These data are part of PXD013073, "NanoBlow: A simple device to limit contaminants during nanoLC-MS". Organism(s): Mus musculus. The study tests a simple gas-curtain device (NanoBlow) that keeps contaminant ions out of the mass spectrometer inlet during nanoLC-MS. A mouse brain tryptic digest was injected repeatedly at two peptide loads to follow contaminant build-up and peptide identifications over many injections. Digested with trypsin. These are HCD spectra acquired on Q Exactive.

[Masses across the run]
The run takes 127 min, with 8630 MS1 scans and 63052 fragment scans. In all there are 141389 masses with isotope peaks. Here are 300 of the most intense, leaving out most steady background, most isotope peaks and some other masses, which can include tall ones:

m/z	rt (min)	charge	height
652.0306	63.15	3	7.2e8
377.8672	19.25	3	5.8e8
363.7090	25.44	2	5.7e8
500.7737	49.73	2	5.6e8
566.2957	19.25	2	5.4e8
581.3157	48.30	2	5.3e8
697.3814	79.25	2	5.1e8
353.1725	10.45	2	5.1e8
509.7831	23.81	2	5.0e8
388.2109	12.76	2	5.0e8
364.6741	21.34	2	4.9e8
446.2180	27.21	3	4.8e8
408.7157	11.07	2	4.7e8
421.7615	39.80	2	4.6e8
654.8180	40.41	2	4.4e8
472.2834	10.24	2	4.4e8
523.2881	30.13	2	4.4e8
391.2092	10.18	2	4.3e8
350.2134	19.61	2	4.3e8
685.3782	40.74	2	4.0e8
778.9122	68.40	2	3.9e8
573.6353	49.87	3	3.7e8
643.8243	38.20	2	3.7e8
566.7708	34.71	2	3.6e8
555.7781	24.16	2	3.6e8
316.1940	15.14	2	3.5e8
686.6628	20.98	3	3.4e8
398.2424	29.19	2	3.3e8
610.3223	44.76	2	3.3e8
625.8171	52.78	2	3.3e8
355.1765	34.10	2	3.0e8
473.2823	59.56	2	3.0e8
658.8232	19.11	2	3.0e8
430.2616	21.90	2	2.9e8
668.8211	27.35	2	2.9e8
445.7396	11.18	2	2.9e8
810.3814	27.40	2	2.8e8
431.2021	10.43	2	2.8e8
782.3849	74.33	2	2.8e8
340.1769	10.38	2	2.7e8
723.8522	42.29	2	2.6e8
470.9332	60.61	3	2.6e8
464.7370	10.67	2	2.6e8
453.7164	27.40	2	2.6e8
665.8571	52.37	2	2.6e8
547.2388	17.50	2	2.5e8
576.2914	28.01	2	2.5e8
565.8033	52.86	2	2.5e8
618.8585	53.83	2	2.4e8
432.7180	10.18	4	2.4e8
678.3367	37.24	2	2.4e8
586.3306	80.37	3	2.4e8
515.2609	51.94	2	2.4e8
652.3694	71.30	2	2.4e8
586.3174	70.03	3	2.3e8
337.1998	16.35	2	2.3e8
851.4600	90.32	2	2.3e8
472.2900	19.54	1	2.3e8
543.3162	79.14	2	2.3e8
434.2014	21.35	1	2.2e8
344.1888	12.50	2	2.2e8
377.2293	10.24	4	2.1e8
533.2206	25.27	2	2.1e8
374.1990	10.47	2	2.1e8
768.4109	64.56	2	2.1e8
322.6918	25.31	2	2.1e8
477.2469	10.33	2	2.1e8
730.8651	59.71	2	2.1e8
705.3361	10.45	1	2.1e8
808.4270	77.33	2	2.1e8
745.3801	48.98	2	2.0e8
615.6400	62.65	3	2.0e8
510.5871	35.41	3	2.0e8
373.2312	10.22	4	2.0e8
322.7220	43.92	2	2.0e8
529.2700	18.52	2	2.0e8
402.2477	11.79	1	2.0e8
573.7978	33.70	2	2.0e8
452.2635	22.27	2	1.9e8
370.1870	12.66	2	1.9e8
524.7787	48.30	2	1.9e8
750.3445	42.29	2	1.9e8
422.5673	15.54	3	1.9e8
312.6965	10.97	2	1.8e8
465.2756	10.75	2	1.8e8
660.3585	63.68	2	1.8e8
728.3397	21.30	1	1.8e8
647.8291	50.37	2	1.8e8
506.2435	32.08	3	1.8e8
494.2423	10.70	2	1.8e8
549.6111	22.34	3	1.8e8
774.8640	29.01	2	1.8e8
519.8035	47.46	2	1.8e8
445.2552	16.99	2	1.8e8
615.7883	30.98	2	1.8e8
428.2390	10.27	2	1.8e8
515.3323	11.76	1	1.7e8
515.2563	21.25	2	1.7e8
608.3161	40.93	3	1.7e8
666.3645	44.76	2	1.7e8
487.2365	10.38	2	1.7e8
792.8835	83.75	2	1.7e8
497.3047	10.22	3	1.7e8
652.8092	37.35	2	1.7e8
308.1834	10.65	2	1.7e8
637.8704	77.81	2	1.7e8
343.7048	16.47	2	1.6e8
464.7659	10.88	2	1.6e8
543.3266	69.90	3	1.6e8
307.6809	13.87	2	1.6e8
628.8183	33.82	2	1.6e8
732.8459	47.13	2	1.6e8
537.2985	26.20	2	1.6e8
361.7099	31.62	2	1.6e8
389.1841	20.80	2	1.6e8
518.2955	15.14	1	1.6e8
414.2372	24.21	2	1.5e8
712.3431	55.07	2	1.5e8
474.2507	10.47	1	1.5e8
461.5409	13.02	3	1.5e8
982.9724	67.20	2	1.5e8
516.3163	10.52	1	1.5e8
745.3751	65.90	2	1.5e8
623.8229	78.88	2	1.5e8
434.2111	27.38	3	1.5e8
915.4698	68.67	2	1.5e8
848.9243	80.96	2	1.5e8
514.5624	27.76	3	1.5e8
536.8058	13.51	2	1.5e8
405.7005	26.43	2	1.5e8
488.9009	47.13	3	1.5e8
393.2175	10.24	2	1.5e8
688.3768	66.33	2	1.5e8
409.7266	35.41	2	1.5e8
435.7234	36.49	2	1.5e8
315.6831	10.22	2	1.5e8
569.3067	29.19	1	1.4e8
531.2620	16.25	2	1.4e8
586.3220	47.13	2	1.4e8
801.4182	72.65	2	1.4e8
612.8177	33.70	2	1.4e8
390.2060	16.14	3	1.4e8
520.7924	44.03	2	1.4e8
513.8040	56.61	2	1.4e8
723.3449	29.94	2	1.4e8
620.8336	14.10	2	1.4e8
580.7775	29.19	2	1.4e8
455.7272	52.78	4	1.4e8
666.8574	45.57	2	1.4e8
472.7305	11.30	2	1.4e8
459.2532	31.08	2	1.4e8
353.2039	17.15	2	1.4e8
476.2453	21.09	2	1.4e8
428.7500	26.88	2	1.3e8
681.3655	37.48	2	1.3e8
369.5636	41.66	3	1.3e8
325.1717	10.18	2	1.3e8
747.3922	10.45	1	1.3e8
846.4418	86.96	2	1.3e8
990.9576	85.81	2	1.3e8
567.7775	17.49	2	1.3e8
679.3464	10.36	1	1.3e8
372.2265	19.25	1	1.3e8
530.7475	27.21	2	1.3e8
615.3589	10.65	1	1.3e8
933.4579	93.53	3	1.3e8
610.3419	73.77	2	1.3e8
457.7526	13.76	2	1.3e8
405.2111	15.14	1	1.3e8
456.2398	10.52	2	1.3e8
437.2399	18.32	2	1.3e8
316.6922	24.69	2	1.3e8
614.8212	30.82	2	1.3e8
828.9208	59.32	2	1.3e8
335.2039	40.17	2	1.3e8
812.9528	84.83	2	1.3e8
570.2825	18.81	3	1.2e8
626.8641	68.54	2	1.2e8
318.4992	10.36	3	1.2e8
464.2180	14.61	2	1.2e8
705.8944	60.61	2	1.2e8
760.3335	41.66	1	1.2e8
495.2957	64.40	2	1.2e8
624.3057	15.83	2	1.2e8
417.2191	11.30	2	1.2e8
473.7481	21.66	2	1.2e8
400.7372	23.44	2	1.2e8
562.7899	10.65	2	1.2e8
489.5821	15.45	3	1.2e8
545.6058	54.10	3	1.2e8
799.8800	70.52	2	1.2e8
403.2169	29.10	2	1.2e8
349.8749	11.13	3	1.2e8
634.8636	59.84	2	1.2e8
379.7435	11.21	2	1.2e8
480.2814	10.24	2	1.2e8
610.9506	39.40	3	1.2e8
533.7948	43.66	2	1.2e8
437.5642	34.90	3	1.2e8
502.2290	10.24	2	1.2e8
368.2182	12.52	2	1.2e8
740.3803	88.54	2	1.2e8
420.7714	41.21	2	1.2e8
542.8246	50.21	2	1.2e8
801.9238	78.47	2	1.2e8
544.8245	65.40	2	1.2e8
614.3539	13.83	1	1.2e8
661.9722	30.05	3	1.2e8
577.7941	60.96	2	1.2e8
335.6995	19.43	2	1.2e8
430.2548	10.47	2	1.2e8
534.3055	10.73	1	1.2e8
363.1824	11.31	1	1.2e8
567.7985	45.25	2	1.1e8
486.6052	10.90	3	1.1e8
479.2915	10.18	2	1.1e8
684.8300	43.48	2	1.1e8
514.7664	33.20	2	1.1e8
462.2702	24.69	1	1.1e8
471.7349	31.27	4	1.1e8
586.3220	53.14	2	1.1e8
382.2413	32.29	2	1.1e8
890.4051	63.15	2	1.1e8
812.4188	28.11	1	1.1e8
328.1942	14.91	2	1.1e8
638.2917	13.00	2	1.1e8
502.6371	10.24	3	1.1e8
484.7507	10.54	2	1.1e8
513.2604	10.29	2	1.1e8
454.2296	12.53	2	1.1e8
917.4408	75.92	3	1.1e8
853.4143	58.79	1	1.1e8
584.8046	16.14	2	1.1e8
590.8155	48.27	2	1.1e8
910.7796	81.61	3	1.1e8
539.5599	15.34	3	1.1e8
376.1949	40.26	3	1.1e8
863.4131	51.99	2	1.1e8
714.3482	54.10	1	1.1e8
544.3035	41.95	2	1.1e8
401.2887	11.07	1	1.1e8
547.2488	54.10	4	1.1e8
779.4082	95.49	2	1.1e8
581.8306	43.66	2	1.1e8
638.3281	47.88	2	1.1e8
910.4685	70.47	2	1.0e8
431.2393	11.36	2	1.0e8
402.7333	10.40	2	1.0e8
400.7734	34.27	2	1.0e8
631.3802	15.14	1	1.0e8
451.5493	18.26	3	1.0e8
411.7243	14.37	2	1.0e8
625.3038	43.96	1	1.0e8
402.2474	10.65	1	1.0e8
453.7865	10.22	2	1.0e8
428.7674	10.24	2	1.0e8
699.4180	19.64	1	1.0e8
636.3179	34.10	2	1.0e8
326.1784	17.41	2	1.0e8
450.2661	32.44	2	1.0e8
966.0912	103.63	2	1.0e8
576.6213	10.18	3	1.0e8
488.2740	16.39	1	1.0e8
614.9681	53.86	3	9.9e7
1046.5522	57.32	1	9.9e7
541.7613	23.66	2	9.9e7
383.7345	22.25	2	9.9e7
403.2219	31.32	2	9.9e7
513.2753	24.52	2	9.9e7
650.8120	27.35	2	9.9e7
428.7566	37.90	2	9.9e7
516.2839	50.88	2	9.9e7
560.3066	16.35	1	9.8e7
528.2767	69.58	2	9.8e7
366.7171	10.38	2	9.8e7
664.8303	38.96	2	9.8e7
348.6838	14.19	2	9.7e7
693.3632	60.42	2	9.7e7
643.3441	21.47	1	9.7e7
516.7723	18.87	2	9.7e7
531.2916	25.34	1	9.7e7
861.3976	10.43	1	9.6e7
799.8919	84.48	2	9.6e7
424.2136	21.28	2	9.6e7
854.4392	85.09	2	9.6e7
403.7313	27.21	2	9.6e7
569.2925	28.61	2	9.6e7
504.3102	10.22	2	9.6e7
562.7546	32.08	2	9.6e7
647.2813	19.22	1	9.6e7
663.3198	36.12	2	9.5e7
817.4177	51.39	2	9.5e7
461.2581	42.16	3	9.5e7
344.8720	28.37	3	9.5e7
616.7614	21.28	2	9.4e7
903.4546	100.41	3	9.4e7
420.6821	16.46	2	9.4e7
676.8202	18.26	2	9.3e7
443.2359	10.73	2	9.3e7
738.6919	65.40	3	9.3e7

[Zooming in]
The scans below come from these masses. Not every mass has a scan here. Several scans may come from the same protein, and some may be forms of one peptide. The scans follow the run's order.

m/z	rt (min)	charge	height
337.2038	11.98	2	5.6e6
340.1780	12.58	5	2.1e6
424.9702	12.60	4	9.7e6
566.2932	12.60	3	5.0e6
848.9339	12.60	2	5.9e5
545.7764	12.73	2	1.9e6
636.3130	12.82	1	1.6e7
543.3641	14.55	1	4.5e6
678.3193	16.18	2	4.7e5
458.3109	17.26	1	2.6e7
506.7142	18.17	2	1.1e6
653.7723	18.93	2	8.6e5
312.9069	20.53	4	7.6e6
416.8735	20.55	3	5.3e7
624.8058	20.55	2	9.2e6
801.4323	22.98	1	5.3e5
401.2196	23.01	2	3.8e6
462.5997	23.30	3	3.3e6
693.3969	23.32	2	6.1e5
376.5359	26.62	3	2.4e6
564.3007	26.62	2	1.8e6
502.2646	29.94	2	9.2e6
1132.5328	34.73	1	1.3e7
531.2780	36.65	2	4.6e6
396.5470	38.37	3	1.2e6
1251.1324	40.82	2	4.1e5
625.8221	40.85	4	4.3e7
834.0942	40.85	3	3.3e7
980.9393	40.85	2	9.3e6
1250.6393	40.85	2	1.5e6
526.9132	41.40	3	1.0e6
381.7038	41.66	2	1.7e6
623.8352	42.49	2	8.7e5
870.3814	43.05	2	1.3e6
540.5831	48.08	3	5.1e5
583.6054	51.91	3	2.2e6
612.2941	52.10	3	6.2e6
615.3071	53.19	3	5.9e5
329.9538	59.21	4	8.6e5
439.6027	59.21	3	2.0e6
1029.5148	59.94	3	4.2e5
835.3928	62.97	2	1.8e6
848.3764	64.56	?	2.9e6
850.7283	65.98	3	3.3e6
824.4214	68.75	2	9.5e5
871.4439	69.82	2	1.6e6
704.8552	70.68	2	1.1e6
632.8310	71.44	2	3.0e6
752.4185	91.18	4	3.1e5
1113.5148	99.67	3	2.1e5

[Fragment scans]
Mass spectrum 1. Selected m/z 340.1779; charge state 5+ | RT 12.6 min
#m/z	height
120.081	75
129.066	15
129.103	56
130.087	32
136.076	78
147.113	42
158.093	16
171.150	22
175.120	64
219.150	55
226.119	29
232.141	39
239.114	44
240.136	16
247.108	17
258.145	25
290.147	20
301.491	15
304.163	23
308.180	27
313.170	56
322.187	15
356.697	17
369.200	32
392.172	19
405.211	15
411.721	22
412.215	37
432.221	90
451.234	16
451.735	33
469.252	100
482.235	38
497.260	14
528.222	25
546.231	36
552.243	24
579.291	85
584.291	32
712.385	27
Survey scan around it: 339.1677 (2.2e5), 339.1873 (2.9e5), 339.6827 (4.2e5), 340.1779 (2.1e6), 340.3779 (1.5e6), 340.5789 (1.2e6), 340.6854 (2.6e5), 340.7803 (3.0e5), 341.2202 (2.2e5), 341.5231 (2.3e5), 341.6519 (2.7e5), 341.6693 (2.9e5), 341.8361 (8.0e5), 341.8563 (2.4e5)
Candidate sequences:
1) TTHYGSLPQKSQHGR: confident, 99%
Explained peaks: 136.076 imm Y; 158.093 y1-NH3; 175.120 y1; 232.141 y2; 240.136 int GSL-H2O; 258.145 int GSL; 313.170 y8+++; 356.697 y6++; 369.200 y3; 411.721 y7-H2O++; 412.215 y7-NH3++; 469.252 y8++; 497.260 y4; 584.291 y5; 712.385 y6

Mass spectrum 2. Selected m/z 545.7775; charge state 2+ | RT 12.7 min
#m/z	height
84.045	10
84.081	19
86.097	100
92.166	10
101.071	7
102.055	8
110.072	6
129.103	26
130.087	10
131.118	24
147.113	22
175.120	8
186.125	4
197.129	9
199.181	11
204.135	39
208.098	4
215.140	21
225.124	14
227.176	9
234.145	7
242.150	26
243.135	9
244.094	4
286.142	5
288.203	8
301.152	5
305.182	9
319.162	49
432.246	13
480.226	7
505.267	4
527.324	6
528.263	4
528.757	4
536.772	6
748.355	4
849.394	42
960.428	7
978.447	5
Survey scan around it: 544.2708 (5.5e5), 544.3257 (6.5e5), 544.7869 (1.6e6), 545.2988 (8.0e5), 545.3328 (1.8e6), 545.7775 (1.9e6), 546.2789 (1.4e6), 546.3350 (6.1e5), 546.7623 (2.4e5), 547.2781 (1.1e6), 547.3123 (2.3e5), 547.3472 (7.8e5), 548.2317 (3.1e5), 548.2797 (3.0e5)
Candidate sequences:
1) LQTDQAEASK: confident, 99%
Explained peaks: 84.045 imm E-H2O; 84.081 imm K-NH3; 86.097 imm L/I; 101.071 imm Q; 102.055 imm E; 129.103 y1-H2O; 130.087 y1-NH3; 147.113 y1; 225.124 b2-NH3; 234.145 y2; 242.150 b2; 244.094 int DQ; 305.182 y3; 480.226 y9-H2O++; 505.267 y5; 536.772 parent-H2O++; 748.355 y7; 849.394 y8; 960.428 y9-NH3

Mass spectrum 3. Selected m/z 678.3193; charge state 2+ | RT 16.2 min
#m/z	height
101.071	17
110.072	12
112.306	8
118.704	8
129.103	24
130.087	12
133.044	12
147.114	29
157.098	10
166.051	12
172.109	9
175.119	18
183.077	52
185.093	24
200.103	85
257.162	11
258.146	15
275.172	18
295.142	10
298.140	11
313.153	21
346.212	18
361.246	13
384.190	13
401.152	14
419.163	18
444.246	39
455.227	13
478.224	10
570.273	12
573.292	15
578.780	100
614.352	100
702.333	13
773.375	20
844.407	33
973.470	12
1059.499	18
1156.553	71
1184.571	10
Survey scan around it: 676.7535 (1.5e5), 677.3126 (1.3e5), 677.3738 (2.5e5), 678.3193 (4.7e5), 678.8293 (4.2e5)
Candidate sequences:
1) AQPSQAAEEPAEK: fairly confident, 90%
Explained peaks: 101.071 imm Q; 129.103 y1-H2O; 130.087 y1-NH3; 147.114 y1; 157.098 int PS-CO; 172.109 a2; 183.077 b2-NH3; 185.093 int PS; 200.103 b2; 258.146 y2-H2O; 295.142 int QPS-H2O; 298.140 int EPA; 313.153 int QPS; 384.190 b4; 444.246 y4; 455.227 int PSQAA; 478.224 y9-NH3++; 570.273 y11-NH3++; 573.292 y5; 578.780 y11++; 702.333 y6; 773.375 y7; 844.407 y8; 1059.499 y10; 1156.553 y11

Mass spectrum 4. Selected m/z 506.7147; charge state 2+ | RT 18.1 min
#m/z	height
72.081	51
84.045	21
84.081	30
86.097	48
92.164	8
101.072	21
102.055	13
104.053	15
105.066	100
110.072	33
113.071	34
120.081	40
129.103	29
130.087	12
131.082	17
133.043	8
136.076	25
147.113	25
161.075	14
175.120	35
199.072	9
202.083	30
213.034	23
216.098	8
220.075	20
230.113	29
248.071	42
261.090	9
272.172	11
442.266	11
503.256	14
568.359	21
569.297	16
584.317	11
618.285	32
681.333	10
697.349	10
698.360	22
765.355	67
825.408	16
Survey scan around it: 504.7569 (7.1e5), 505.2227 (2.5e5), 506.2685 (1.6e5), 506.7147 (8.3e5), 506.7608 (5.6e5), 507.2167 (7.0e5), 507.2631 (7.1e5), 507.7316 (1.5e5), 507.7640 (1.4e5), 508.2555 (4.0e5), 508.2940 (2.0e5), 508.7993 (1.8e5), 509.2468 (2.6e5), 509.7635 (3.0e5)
Candidate sequences:
1) SC[+57.0215]FDQAER: confident, 99%
Explained peaks: 84.045 imm E-H2O; 101.072 imm Q; 102.055 imm E; 120.081 imm F; 133.043 imm C(cam); 175.120 y1; 220.075 a2; 248.071 b2; 503.256 y4; 618.285 y5; 765.355 y6

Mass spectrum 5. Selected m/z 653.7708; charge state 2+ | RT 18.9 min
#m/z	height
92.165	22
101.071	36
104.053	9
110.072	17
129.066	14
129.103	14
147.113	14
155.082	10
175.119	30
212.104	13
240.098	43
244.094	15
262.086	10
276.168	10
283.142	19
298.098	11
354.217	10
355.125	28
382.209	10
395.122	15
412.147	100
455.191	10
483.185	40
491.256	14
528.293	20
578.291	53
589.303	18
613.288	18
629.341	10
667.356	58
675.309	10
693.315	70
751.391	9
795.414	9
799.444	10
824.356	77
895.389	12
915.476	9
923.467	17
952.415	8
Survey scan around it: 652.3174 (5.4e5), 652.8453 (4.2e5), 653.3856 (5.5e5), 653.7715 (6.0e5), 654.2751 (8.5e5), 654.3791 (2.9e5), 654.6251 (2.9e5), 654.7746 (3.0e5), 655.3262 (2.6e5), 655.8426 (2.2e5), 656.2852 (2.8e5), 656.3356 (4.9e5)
Candidate sequences:
1) [-17.0265]-QQDGAMDSSQTR: confident, 99%
Explained peaks: 101.071 imm Q; 104.053 imm M; 129.066 int GA; 175.119 y1; 212.104 a2; 240.098 b2; 244.094 int QD; 276.168 y2; 355.125 b3; 395.122 b4-NH3; 412.147 b4; 455.191 a5; 483.185 b5; 491.256 y4; 578.291 y5; 675.309 y6-H2O; 693.315 y6; 824.356 y7; 895.389 y8; 952.415 y9
Probably co-isolated: GPQVQQPPPSNR (2+, m/z 652.85): 155.082 b2; 283.142 b3; 382.209 b4; 667.356 y6; 795.414 y7; 923.467 y8

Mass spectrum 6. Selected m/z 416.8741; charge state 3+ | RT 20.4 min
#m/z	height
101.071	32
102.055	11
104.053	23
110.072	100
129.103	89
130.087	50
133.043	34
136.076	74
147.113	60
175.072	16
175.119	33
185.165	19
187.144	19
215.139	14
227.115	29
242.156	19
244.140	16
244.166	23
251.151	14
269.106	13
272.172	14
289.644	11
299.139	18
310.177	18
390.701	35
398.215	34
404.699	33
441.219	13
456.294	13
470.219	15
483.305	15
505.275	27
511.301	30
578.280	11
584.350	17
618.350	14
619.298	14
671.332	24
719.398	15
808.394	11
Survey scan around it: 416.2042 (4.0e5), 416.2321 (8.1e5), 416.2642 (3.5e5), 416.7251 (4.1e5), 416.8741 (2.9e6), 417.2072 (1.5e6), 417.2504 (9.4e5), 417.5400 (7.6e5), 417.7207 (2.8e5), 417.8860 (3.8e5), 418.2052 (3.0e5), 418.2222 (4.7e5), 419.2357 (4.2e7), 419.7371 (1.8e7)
Candidate sequences:
1) SRPGLC[+57.0215]HMYK: confident, 99%
Explained peaks: 104.053 imm M; 110.072 imm H; 129.103 y1-H2O; 130.087 y1-NH3; 133.043 imm C(cam); 136.076 imm Y; 147.113 y1; 227.115 b2-NH3; 244.140 b2; 269.106 int HM; 289.644 y4++; 310.177 y2; 398.215 b4; 404.699 b7++; 441.219 y3; 470.219 b8++; 483.305 a5; 511.301 b5; 578.280 y4; 671.332 b6; 808.394 b7

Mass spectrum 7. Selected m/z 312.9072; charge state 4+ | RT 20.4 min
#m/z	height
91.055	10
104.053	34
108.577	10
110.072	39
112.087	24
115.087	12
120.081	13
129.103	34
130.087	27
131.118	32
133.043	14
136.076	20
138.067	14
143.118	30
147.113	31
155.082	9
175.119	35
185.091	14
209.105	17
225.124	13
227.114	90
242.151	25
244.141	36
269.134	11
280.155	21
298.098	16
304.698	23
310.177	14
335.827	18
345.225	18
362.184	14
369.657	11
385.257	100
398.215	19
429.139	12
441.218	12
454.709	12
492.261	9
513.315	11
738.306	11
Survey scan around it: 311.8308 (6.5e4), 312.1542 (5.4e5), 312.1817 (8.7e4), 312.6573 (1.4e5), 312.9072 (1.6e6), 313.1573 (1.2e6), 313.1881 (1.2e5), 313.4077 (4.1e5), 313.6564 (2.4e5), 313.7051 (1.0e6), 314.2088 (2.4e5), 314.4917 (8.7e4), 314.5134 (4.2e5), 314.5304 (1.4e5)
The same neutral mass as scan 6, at another charge and at about the same time. Recurring here: that scan's b2, b4, y1, y2 and y3.
Candidate sequences:
1) SRPGLC[+57.0215]HMYK: confident, 99%
Explained peaks: 104.053 imm M; 110.072 imm H; 112.087 imm R-NH3; 129.103 y1-H2O; 130.087 y1-NH3; 133.043 imm C(cam); 136.076 imm Y; 147.113 y1; 155.082 int PG; 227.114 b2-NH3; 244.141 b2; 298.098 int C[+57.0215]H; 310.177 y2; 335.827 y8+++; 369.657 y5++; 398.215 b4; 429.139 int C[+57.0215]HM; 441.218 y3; 454.709 y7++; 738.306 y5

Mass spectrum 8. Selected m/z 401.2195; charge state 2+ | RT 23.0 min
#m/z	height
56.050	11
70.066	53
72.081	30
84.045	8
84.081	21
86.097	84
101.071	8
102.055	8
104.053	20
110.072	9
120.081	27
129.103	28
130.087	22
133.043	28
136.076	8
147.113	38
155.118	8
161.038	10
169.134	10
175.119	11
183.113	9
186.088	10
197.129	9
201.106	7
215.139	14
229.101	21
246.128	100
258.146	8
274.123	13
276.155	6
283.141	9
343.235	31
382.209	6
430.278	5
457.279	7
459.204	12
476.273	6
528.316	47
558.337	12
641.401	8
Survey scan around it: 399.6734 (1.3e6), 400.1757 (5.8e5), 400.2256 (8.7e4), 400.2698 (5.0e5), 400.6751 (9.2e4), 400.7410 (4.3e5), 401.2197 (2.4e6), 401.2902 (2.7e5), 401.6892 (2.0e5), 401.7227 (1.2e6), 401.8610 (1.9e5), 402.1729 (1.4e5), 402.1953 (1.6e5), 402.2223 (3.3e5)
Candidate sequences:
1) C[+57.0215]IANPVK: confident, 99%
Explained peaks: 70.066 imm P; 72.081 imm V; 84.081 imm K-NH3; 86.097 imm L/I; 129.103 y1-H2O; 130.087 y1-NH3; 133.043 a1; 147.113 y1; 169.134 int PV-CO; 186.088 int AN; 197.129 int PV; 246.128 a2; 274.123 b2; 283.141 int ANP; 343.235 y3; 382.209 int ANPV; 457.279 y4; 459.204 b4; 528.316 y5; 641.401 y6

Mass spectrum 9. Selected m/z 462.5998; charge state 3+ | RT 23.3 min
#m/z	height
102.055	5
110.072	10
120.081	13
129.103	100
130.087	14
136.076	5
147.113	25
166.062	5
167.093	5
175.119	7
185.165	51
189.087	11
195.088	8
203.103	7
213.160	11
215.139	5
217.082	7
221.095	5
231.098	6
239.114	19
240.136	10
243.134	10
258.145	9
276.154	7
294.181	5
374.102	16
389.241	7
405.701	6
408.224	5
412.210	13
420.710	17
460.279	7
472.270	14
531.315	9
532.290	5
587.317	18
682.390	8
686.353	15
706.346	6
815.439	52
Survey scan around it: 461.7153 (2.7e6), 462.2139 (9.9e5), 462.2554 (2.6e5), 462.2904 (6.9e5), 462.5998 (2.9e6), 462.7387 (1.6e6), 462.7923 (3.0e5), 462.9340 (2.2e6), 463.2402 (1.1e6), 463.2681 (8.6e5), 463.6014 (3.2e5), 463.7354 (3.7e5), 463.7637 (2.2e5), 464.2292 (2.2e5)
Candidate sequences:
1) VITEKPSVQTQR: fairly confident, 90%
Explained peaks: 102.055 imm E; 175.119 y1; 185.165 a2; 213.160 b2; 408.224 y7++; 472.270 y8++; 532.290 y4; 587.317 y10++; 815.439 y7

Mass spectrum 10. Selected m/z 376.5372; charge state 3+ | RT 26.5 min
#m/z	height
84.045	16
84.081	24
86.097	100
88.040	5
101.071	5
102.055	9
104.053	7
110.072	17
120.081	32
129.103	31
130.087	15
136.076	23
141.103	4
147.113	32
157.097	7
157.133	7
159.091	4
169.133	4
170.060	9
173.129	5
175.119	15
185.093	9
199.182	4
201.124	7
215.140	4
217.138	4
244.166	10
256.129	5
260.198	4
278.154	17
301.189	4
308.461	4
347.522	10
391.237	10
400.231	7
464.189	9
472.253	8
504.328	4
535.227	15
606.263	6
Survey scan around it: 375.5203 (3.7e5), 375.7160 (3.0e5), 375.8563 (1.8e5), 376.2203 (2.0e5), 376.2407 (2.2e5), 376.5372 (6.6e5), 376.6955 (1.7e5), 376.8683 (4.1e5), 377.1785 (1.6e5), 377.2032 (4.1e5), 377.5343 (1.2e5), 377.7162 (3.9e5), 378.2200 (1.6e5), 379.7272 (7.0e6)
Candidate sequences:
1) SPAAFHEQIK: fairly confident, 90%
Explained peaks: 84.045 imm E-H2O; 84.081 imm K-NH3; 86.097 imm L/I; 101.071 imm Q; 102.055 imm E; 110.072 imm H; 120.081 imm F; 129.103 y1-H2O; 130.087 y1-NH3; 147.113 y1; 157.097 a2; 185.093 b2; 256.129 b3; 260.198 y2; 347.522 y9+++; 472.253 y8++

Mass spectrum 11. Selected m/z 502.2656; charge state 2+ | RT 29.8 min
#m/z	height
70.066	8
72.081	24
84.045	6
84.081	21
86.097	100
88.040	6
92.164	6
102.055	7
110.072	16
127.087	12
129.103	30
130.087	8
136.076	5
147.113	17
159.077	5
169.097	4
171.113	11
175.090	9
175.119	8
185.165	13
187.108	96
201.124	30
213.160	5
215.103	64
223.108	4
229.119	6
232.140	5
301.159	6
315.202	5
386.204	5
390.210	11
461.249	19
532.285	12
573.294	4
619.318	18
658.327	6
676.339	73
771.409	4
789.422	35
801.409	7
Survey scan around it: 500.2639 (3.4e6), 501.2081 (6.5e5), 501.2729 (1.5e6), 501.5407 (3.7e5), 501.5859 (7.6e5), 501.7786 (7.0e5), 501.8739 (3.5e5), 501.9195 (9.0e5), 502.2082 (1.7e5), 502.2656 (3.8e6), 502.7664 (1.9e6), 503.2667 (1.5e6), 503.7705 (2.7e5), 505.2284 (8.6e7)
Candidate sequences:
1) DVLGSAASGAR: confident, 99%
Explained peaks: 72.081 imm V; 86.097 imm L/I; 88.040 a1; 159.077 int SA; 171.113 int LG; 175.119 y1; 185.165 int VL-CO; 187.108 a2; 213.160 int VL; 215.103 b2; 301.159 y7-H2O++; 390.210 y4; 461.249 y5; 532.285 y6; 619.318 y7; 658.327 y8-H2O; 676.339 y8; 771.409 y9-H2O; 789.422 y9

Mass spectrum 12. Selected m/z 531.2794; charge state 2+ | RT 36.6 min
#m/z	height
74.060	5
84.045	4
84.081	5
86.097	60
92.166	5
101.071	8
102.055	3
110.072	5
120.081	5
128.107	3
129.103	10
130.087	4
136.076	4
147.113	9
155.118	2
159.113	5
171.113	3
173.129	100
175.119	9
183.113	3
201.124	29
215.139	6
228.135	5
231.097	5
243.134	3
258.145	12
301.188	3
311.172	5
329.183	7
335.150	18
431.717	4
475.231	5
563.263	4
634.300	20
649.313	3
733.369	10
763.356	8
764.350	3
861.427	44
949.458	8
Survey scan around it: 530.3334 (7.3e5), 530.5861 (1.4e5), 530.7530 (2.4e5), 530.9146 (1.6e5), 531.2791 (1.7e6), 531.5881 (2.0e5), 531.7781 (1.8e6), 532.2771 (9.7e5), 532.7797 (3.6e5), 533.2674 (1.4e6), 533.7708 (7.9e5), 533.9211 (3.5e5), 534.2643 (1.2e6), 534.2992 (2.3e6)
Candidate sequences:
1) TVGAVALDC[+57.0215]R: confident, 99%
Explained peaks: 74.060 a1; 86.097 imm L/I; 171.113 int AV; 173.129 a2; 175.119 y1; 183.113 b2-H2O; 201.124 b2; 228.135 int VGA; 258.145 b3; 301.188 a4; 311.172 b4-H2O; 329.183 b4; 335.150 y2; 563.263 y4; 634.300 y5; 733.369 y6; 861.427 y8

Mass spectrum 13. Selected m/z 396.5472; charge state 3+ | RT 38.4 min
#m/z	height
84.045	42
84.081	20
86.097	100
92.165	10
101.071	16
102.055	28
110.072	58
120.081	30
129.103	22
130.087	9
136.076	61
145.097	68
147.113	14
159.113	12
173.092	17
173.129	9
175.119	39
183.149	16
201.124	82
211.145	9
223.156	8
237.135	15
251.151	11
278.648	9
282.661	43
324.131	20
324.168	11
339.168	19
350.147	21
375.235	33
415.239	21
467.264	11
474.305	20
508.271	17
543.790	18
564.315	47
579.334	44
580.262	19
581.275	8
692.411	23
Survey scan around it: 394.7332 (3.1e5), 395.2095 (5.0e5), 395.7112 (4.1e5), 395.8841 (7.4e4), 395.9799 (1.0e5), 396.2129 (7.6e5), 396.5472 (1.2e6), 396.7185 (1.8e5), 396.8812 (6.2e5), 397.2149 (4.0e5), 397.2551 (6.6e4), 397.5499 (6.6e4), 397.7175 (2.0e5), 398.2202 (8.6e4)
Candidate sequences:
1) TAGEHLGVTFR: confident, 99%
Explained peaks: 84.045 imm E-H2O; 86.097 imm L/I; 102.055 imm E; 110.072 imm H; 120.081 imm F; 145.097 a2; 173.092 b2; 173.129 int VT-CO; 175.119 y1; 201.124 int VT; 223.156 int HL-CO; 251.151 int HL; 324.131 int GEH; 415.239 y7++; 508.271 y9++; 543.790 y10++; 692.411 y6

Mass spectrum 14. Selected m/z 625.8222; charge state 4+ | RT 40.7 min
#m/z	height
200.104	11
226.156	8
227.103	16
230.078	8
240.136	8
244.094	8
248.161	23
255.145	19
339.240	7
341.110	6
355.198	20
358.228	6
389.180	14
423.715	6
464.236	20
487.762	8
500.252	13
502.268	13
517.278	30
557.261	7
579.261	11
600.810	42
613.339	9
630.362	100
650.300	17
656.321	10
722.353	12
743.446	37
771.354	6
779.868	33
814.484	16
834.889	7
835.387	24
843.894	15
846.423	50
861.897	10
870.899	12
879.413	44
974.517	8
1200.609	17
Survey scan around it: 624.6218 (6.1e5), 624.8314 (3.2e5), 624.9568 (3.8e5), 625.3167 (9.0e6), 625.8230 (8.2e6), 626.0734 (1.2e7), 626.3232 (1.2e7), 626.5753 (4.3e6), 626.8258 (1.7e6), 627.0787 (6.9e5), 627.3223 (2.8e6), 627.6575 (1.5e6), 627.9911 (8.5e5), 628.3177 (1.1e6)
Candidate sequences:
1) KPYQLIAQDNEPEKPVADSETK: confident, 99%
Explained peaks: 200.104 int AQ; 226.156 b2; 227.103 int EP; 230.078 int DN; 244.094 int QD; 248.161 y2; 355.198 int PEK; 389.180 int PYQ; 423.715 y8++; 464.236 y4; 487.762 y9++; 500.252 b4-NH3; 502.268 int PYQL; 517.278 b4; 579.261 y5; 600.810 y11++; 613.339 b5-NH3; 630.362 b5; 650.300 y6; 656.321 y12-H2O++; 722.353 y13++; 743.446 b6; 771.354 y14-NH3++; 779.868 y14++; 814.484 b7; 834.889 y15-H2O++; 835.387 y15-NH3++; 843.894 y15++; 846.423 y8; 870.899 y16-NH3++; 879.413 y16++; 974.517 y9; 1200.609 y11

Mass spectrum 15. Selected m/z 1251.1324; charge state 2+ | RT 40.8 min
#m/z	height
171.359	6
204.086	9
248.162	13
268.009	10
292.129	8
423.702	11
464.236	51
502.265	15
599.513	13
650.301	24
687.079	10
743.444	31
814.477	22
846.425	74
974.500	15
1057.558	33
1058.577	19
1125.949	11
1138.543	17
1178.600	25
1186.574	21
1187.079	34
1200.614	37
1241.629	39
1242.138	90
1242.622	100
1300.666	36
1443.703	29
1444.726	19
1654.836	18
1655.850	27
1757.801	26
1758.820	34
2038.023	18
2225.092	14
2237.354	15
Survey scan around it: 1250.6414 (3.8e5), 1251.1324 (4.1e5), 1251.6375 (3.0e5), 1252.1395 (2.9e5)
Candidate sequences:
1) KPYQLIAQDNEPEKPVADSETK with an M+1 precursor: fairly confident, 85%
Explained peaks: 248.162 y2; 292.129 int YQ; 464.236 y4; 502.265 int PYQL; 650.301 y6; 743.444 b6; 814.477 b7; 846.425 y8; 974.500 y9; 1057.558 b9; 1186.574 y21++; 1187.079 y21++ M+1; 1200.614 y11; 1241.629 parent-H2O++; 1242.138 parent-NH3++; 1300.666 b11; 1443.703 y13; 1654.836 b14; 1655.850 b14 M+1; 1757.801 y16

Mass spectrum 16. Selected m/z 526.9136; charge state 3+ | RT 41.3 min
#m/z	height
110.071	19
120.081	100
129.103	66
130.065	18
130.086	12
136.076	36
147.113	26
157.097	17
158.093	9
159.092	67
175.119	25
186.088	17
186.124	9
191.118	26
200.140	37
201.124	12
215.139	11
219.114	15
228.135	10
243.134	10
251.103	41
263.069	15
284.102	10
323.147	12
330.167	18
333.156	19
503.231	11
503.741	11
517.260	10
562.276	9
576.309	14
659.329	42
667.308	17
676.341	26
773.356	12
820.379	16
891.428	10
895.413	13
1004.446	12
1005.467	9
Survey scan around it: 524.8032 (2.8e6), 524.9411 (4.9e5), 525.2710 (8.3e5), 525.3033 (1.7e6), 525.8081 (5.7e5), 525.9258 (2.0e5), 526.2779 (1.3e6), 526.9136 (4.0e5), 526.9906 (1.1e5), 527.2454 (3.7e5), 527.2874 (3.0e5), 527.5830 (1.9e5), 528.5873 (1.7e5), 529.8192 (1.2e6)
Candidate sequences:
1) FANIEEDTPSYHR: confident, 99%
Explained peaks: 110.071 imm H; 120.081 imm F; 136.076 imm Y; 158.093 y1-NH3; 175.119 y1; 191.118 a2; 219.114 b2; 330.167 y5++; 333.156 b3; 562.276 y4; 659.329 y5; 1004.446 y8

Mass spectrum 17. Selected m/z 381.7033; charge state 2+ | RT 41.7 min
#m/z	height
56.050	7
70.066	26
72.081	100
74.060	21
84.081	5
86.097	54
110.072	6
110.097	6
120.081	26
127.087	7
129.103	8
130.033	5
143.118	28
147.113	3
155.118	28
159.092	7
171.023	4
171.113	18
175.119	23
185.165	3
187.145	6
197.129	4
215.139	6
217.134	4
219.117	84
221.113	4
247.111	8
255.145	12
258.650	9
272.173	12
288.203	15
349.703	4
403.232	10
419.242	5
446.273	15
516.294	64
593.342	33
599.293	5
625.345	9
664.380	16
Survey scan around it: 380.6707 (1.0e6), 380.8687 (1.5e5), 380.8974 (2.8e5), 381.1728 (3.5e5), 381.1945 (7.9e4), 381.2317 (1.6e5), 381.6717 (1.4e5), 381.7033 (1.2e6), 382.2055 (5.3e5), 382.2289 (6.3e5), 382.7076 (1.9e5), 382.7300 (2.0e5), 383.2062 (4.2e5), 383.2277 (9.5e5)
Candidate sequences: not identified

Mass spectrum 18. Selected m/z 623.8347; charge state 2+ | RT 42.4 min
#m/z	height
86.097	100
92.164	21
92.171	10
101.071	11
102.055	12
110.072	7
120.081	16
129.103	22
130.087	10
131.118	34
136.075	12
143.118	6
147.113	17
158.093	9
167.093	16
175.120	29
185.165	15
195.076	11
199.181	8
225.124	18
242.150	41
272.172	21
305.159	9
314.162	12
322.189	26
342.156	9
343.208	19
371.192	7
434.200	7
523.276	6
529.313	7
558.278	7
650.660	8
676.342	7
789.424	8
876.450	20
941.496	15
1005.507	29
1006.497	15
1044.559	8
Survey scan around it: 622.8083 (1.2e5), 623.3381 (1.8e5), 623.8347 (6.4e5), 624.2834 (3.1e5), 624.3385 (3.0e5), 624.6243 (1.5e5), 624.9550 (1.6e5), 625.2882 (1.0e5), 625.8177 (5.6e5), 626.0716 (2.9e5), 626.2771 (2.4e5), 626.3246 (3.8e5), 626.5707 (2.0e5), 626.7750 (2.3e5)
Candidate sequences:
1) LQESLM[+15.9949]SVAPR: confident, 99%
Explained peaks: 86.097 imm L/I; 101.071 imm Q; 102.055 imm E; 158.093 y1-NH3; 175.120 y1; 225.124 b2-NH3; 242.150 b2; 272.172 y2; 343.208 y3; 371.192 b3; 529.313 y5; 558.278 y10-H2O++; 676.342 y6; 789.424 y7; 876.450 y8; 1005.507 y9

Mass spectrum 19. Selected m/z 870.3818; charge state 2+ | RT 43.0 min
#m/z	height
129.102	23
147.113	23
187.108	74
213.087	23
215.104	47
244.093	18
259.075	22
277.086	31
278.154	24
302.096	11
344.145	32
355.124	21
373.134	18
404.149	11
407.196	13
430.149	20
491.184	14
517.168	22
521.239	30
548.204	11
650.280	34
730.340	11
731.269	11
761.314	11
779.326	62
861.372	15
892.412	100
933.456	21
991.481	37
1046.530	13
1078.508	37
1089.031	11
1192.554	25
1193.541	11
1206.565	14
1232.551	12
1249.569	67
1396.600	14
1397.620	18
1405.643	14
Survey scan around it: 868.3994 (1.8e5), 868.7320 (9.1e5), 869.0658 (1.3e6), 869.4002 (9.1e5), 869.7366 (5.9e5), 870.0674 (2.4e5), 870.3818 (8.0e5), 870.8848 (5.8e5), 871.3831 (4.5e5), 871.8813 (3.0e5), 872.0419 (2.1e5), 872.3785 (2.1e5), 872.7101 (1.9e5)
Candidate sequences:
1) DVEM[+15.9949]GNSVIEENEMK: confident, 99%
Explained peaks: 129.102 y1-H2O; 147.113 y1; 187.108 a2; 215.104 b2; 244.093 int EN; 259.075 int EM[+15.9949]-H2O; 277.086 int EM[+15.9949]; 278.154 y2; 344.145 b3; 355.124 int EEN-H2O; 373.134 int EEN; 407.196 y3; 491.184 b4; 521.239 y4; 548.204 b5; 650.280 y5; 731.269 b7-H2O; 761.314 y6-H2O; 779.326 y6; 861.372 parent-H2O++; 892.412 y7; 991.481 y8; 1078.508 y9; 1192.554 y10; 1232.551 y11-NH3; 1249.569 y11; 1396.600 y12

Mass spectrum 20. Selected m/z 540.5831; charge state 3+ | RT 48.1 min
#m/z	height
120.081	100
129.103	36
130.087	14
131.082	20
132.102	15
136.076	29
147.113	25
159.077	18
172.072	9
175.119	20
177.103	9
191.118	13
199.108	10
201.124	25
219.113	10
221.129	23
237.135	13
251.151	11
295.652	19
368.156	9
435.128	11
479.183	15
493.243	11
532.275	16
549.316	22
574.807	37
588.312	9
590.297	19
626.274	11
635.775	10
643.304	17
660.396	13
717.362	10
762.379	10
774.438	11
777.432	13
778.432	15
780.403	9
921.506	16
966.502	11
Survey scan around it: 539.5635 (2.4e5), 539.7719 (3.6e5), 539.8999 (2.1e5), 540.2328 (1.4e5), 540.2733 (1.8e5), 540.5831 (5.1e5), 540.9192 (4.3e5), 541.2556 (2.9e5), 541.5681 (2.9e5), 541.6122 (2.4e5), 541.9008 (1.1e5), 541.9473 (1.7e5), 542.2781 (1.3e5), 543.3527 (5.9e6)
Candidate sequences:
1) KQEEQMETEHFAL: fairly confident, 90%
Explained peaks: 120.081 b2-H2O++; 132.102 y1; 368.156 int TEH; 626.274 b5-NH3; 635.775 b10++; 643.304 b5; 717.362 y6

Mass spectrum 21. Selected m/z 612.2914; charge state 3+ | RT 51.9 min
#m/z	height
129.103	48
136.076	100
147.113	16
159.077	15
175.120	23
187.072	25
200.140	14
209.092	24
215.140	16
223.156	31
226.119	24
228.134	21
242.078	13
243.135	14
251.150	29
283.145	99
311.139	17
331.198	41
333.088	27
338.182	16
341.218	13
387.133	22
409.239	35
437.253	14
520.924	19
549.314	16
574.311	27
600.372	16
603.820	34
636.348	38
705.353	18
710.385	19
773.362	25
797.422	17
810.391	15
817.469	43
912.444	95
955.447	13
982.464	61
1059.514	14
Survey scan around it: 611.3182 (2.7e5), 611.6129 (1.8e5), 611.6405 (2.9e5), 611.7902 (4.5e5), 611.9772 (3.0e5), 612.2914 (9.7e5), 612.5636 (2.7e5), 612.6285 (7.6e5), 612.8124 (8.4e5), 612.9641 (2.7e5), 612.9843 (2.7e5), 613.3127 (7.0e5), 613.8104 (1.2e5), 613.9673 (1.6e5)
Candidate sequences:
1) HLNLAEN[+0.9840]SSYMHVYR: leaning, 65%
2) HLNLAENSSYMHVYR with an M+1 precursor: doubtful, 20%
3) HLN[+0.9840]LAENSSYMHVYR: doubtful, 5%
Explained peaks, assuming the first: 136.076 imm Y; 175.120 y1; 223.156 a2; 251.150 b2; 338.182 y2; 341.218 int LNL; 437.253 y3; 549.314 b5; 574.311 y4; 705.353 y5; 955.447 y7

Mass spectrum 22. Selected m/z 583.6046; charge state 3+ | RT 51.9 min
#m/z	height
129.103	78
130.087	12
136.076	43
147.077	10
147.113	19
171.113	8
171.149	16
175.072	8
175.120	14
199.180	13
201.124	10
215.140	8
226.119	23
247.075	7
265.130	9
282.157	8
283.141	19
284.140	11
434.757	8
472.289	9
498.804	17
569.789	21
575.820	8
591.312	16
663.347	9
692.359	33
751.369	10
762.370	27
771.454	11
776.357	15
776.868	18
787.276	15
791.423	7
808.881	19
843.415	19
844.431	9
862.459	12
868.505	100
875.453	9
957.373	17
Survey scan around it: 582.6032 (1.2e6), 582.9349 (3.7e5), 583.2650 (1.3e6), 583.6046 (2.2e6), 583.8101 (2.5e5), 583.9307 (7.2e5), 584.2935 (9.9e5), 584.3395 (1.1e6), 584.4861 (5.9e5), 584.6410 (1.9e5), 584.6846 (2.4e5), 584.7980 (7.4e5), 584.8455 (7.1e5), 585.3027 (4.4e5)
Candidate sequences:
1) MDENEFVAVTSTNAAK, carrying a sodium ion in place of a proton (+21.982 Da) at an undetermined site: tentative, 40%
Explained peaks: 129.103 y1-H2O; 130.087 y1-NH3; 147.113 y1; 201.124 y2-NH3; 247.075 b2; 591.312 y6; 692.359 y7; 791.423 y8; 862.459 y9

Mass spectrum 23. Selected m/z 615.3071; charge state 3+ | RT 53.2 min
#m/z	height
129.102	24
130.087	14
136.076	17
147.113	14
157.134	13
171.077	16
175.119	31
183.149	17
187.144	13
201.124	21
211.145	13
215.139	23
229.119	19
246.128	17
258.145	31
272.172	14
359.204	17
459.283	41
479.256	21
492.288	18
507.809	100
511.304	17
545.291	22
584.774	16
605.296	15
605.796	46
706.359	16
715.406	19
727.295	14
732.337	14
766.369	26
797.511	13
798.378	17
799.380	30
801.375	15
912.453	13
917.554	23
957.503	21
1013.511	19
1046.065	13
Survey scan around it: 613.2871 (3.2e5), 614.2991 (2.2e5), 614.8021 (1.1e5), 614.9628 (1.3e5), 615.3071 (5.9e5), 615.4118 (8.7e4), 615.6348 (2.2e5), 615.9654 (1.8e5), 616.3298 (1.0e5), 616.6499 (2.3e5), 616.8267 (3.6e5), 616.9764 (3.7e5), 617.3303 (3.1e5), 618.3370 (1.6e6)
Candidate sequences: unknown

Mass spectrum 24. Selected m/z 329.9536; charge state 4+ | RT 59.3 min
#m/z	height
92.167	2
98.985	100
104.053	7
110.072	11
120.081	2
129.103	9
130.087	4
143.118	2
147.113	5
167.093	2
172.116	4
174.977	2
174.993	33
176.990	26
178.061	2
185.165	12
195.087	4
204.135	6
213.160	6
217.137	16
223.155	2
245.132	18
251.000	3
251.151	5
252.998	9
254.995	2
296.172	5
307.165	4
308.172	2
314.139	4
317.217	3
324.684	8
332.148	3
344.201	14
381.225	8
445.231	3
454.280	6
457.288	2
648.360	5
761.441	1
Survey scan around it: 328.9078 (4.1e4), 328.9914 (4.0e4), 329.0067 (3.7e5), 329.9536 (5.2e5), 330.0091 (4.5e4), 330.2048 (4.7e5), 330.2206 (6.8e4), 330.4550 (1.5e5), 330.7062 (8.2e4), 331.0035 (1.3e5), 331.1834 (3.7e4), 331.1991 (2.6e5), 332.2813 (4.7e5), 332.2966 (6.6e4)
Candidate sequences:
1) MIVIVLGHHLGK: confident, 99%
Explained peaks: 104.053 imm M; 110.072 imm H; 129.103 y1-H2O; 130.087 y1-NH3; 147.113 y1; 204.135 y2; 217.137 a2; 245.132 b2; 296.172 y5++; 308.172 int LGH; 317.217 y3; 324.684 y6++; 332.148 int GHH; 344.201 b3; 381.225 y7++; 445.231 int LGHH; 454.280 y4; 457.288 b4; 648.360 y6; 761.441 y7

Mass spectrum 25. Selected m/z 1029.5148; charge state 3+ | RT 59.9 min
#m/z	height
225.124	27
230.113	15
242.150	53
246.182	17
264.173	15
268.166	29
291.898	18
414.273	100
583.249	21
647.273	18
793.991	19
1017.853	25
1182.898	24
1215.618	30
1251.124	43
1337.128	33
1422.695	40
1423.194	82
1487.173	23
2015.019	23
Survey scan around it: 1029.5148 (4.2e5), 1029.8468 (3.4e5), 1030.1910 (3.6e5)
Candidate sequences:
1) LQTDQAEASKPTWGTQ[+0.9840]GDFSTTHALPAVK: tentative, 45%
Explained peaks: 225.124 b2-NH3; 230.113 int QT; 242.150 b2; 246.182 y2; 268.166 int PAV; 414.273 y4; 1215.618 y23++; 1251.124 y24++; 1337.128 b25++; 1423.194 y27++

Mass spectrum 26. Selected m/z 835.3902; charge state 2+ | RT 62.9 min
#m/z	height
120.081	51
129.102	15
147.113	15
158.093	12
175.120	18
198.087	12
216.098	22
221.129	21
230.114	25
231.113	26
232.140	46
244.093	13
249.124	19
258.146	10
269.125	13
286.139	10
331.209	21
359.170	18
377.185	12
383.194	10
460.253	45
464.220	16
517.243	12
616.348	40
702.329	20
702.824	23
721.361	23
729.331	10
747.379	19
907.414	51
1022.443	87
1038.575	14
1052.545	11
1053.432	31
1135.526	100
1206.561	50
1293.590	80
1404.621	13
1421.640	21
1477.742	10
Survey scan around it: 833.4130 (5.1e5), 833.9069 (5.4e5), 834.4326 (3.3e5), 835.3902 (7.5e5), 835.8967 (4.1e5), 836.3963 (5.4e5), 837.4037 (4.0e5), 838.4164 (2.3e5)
Candidate sequences:
1) FTQSALDC[+57.0215]MGVEVGR: confident, 99%
Explained peaks: 120.081 imm F; 158.093 y1-NH3; 175.120 y1; 198.087 int QS-H2O; 216.098 int QS; 221.129 a2; 230.114 int TQ; 231.113 b2-H2O; 232.140 y2; 249.124 b2; 286.139 int GVE; 331.209 y3; 359.170 b3-H2O; 377.185 b3; 460.253 y4; 464.220 b4; 517.243 b5-H2O; 616.348 y6; 702.329 y13-H2O++; 702.824 y13-NH3++; 747.379 y7; 907.414 y8; 1022.443 y9; 1135.526 y10; 1206.561 y11; 1293.590 y12; 1404.621 y13-NH3; 1421.640 y13

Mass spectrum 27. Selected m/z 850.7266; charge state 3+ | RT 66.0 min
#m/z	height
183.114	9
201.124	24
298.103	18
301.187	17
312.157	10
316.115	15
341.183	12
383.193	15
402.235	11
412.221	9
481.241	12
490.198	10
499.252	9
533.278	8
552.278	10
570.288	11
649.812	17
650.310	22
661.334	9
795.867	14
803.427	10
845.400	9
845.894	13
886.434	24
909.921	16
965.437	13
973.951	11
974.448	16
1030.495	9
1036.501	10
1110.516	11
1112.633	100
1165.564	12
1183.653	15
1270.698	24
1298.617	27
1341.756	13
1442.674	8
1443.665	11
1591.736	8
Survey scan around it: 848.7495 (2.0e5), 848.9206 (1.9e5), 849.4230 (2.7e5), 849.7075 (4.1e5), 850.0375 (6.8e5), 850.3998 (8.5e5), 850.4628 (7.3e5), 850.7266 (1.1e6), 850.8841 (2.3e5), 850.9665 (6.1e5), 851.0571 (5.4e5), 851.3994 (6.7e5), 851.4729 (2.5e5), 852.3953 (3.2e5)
Candidate sequences:
1) LSEC[+57.0215]LQEVYEPEWPGRDEANK with an M+1 precursor: fairly confident, 90%
Explained peaks: 183.114 b2-H2O; 201.124 b2; 298.103 int DEA-H2O; 312.157 b3-H2O; 316.115 int DEA; 490.198 b4; 649.812 y11++; 650.310 y11++ M+1; 795.867 y13++; 845.400 y14++; 886.434 y8; 909.921 y15++; 965.437 y16-NH3++; 973.951 y16++; 974.448 y16++ M+1; 1030.495 y17++; 1110.516 y18++; 1298.617 y11

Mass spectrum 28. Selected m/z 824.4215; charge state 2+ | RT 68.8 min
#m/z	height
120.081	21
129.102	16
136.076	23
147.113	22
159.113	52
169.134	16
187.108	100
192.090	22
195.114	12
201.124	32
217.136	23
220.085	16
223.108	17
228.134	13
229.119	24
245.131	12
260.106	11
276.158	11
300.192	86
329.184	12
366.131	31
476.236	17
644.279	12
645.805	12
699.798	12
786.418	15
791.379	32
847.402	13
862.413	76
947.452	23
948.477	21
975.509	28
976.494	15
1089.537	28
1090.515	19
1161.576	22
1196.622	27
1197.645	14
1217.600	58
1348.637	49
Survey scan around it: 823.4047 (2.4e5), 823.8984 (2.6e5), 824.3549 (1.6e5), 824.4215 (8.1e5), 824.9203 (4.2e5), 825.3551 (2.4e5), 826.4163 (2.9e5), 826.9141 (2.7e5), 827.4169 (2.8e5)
Candidate sequences:
1) SVLMGANIASEVAEEK: confident, 99%
Explained peaks: 129.102 y1-H2O; 147.113 y1; 159.113 a2; 187.108 b2; 201.124 int EV-CO; 217.136 int LM-CO; 228.134 int NI; 229.119 int EV; 245.131 int LM; 260.106 int MGA; 276.158 y2; 300.192 b3; 476.236 y4; 786.418 b8; 791.379 y7; 862.413 y8; 975.509 y9; 1089.537 y10; 1217.600 y12; 1348.637 y13

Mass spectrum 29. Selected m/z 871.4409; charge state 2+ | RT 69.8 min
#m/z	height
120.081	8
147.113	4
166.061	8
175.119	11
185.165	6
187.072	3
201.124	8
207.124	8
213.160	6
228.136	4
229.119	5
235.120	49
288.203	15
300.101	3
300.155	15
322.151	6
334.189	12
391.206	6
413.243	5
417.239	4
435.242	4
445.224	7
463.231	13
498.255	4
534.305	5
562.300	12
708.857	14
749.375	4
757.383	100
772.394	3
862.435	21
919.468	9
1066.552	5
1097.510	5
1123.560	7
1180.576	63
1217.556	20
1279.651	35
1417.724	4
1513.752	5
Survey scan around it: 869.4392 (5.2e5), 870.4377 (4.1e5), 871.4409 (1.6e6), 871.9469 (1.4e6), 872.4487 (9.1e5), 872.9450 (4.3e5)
Candidate sequences:
1) EVPHVGGFGC[+57.0215]TLAELR: confident, 99%
Explained peaks: 120.081 imm F; 175.119 y1; 201.124 a2; 207.124 int PH-CO; 229.119 b2; 235.120 int PH; 288.203 y2; 334.189 int VPH; 445.224 b4-H2O; 463.231 b4; 534.305 a5; 562.300 b5; 708.857 y13++; 757.383 y14++; 919.468 y8; 1123.560 y10; 1180.576 y11; 1279.651 y12; 1513.752 y14

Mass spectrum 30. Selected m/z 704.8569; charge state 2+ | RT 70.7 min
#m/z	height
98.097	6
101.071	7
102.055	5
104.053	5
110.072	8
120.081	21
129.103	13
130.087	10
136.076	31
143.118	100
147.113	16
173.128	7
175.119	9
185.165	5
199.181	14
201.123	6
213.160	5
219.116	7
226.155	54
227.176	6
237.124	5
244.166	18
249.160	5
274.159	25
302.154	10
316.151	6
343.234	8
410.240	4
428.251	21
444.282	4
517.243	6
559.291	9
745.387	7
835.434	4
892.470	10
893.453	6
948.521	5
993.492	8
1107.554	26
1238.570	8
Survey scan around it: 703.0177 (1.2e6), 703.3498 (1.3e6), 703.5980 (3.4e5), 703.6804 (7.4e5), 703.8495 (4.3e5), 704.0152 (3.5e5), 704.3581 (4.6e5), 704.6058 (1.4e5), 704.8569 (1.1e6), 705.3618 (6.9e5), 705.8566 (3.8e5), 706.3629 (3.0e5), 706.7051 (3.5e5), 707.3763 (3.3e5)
Candidate sequences:
1) [+57.0215]-IMNTFSVMPSPK: leaning, 70%
Explained peaks: 104.053 imm M; 120.081 imm F; 129.103 y1-H2O; 130.087 y1-NH3; 143.118 a1; 147.113 y1; 226.155 y2-H2O; 244.166 y2; 274.159 a2; 302.154 b2; 410.240 y4-H2O; 428.251 y4; 517.243 b4; 559.291 y5; 745.387 y7; 892.470 y8; 1107.554 y10

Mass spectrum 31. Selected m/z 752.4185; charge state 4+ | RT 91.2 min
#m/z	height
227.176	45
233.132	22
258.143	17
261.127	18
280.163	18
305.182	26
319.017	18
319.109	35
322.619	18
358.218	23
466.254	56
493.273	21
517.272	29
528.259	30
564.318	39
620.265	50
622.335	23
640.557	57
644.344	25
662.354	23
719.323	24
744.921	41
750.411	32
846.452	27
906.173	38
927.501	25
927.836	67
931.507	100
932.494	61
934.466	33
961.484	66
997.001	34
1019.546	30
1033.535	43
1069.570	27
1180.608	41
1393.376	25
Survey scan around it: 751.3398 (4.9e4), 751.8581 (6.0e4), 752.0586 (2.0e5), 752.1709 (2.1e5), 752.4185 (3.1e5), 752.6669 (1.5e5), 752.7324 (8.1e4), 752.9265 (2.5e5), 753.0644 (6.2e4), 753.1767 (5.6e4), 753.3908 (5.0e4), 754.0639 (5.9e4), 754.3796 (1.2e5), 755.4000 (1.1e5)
Candidate sequences:
1) LLGNM[+15.9949]IVIVLGHHLGKDFTPAAQ[+0.9840]AAFQK: leaning, 65%
Explained peaks: 227.176 b2; 258.143 y2-NH3; 319.109 int GNM[+15.9949]; 493.273 y4; 517.272 y10++; 528.259 b5-NH3; 564.318 y5; 927.501 y26+++; 927.836 y26+++ M+1; 932.494 y9; 934.466 y17++; 1019.546 y19++; 1033.535 y10; 1180.608 y11

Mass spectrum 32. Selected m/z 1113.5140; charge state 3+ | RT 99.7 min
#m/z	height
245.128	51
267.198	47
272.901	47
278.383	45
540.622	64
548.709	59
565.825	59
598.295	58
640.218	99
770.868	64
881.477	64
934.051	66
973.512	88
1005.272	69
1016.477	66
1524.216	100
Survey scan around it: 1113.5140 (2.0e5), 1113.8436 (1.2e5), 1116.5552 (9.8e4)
Candidate sequences: not identified

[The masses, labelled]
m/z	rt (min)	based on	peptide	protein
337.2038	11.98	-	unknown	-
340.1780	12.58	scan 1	TTHYGSLPQKSQHGR	Mbp (or a close relative)
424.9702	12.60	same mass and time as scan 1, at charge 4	TTHYGSLPQKSQHGR	Mbp (or a close relative)
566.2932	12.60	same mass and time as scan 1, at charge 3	TTHYGSLPQKSQHGR	Mbp (or a close relative)
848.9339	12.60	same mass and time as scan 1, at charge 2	TTHYGSLPQKSQHGR	Mbp (or a close relative)
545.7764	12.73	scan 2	LQTDQAEASK	Cadps
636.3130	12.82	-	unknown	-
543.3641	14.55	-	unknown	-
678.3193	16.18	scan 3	AQPSQAAEEPAEK	Psma1
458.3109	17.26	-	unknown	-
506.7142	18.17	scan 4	SC[+57.0215]FDQAER	Eef1d (or a close relative)
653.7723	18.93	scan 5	[-17.0265]-QQDGAMDSSQTR	Atp2b3
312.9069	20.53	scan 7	SRPGLC[+57.0215]HMYK	Mbp
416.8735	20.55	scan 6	SRPGLC[+57.0215]HMYK	Mbp
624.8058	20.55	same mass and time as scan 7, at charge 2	SRPGLC[+57.0215]HMYK	Mbp
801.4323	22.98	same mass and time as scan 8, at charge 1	C[+57.0215]IANPVK	Asrgl1
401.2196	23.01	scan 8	C[+57.0215]IANPVK	Asrgl1
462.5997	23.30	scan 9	VITEKPSVQTQR	Akap5
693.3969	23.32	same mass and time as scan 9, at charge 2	VITEKPSVQTQR	Akap5
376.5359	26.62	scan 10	SPAAFHEQIK	Mrtfb
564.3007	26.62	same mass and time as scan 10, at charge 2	SPAAFHEQIK	Mrtfb
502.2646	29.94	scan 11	DVLGSAASGAR	Cadps
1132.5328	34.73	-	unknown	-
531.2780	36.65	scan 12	TVGAVALDC[+57.0215]R	Asrgl1
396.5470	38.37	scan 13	TAGEHLGVTFR	Mpp2
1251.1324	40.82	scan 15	KPYQLIAQDNEPEKPVADSETK with an M+1 precursor	Slc1a3
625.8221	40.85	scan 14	KPYQLIAQDNEPEKPVADSETK	Slc1a3
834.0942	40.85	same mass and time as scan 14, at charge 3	KPYQLIAQDNEPEKPVADSETK	Slc1a3
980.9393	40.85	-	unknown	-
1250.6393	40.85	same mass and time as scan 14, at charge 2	KPYQLIAQDNEPEKPVADSETK	Slc1a3
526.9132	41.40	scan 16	FANIEEDTPSYHR	Efr3b (or a close relative)
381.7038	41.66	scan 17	unknown	-
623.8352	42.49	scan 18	LQESLM[+15.9949]SVAPR	Abat
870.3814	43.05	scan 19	DVEM[+15.9949]GNSVIEENEMK	Slc1a3
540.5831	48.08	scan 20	KQEEQMETEHFAL	a variant or close relative of Psip1
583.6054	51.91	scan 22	MDENEFVAVTSTNAAK and a sodium ion in place of a proton (+21.982 Da), position not fixed by the fragments (only a guess)	Dpysl4, if the peptide is right
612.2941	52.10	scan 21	HLNLAEN[+0.9840]SSYMHVYR (modification uncertain)	Pacsin1
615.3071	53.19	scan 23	unknown	-
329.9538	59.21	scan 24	MIVIVLGHHLGK	Hbb-bs
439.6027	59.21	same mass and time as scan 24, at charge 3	MIVIVLGHHLGK	Hbb-bs
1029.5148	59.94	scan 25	LQTDQAEASKPTWGTQ[+0.9840]GDFSTTHALPAVK (only a guess)	Cadps, if the peptide is right
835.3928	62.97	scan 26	FTQSALDC[+57.0215]MGVEVGR	Dctn1
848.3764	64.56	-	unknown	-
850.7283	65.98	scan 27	LSEC[+57.0215]LQEVYEPEWPGRDEANK with an M+1 precursor	Bin1
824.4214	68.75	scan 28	SVLMGANIASEVAEEK	Gpd1
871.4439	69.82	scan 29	EVPHVGGFGC[+57.0215]TLAELR	Atp2b3
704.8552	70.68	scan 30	[+57.0215]-IMNTFSVMPSPK (uncertain)	Tubb2a (or a close relative), if the peptide is right
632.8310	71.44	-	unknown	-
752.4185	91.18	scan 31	LLGNM[+15.9949]IVIVLGHHLGKDFTPAAQ[+0.9840]AAFQK (uncertain)	Hbb-bs, if the peptide is right
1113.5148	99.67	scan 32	unknown	-

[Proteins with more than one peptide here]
- Scans 1, 6 and 7: 2 peptides of Isoform 4 of Myelin basic protein (Mbp, P04370-4). These scans cover residues 74-83 and 89-103 of its 195 residues. 1 of the peptides could also come from a close relative.
- Scans 2 and 11: 2 peptides of Calcium-dependent secretion activator 1 (Cadps, Q80TJ1). These scans cover residues 22-32 and 429-438 of its 1355 residues. Scan 25 may belong here too.
- Scans 5 and 29: 2 peptides of Calcium-transporting ATPase (Atp2b3, Q0VF55). These scans cover residues 20-35 and 308-319 of its 1220 residues.
- Scans 8 and 12: 2 peptides of Isoaspartyl peptidase/L-asparaginase (Asrgl1, Q8C0M9). These scans cover residues 114-120 and 185-194 of its 326 residues.
- Scans 14, 15 and 19: 2 peptides of Excitatory amino acid transporter 1 (Slc1a3, P56564). These scans cover residues 506-542 of its 543 residues.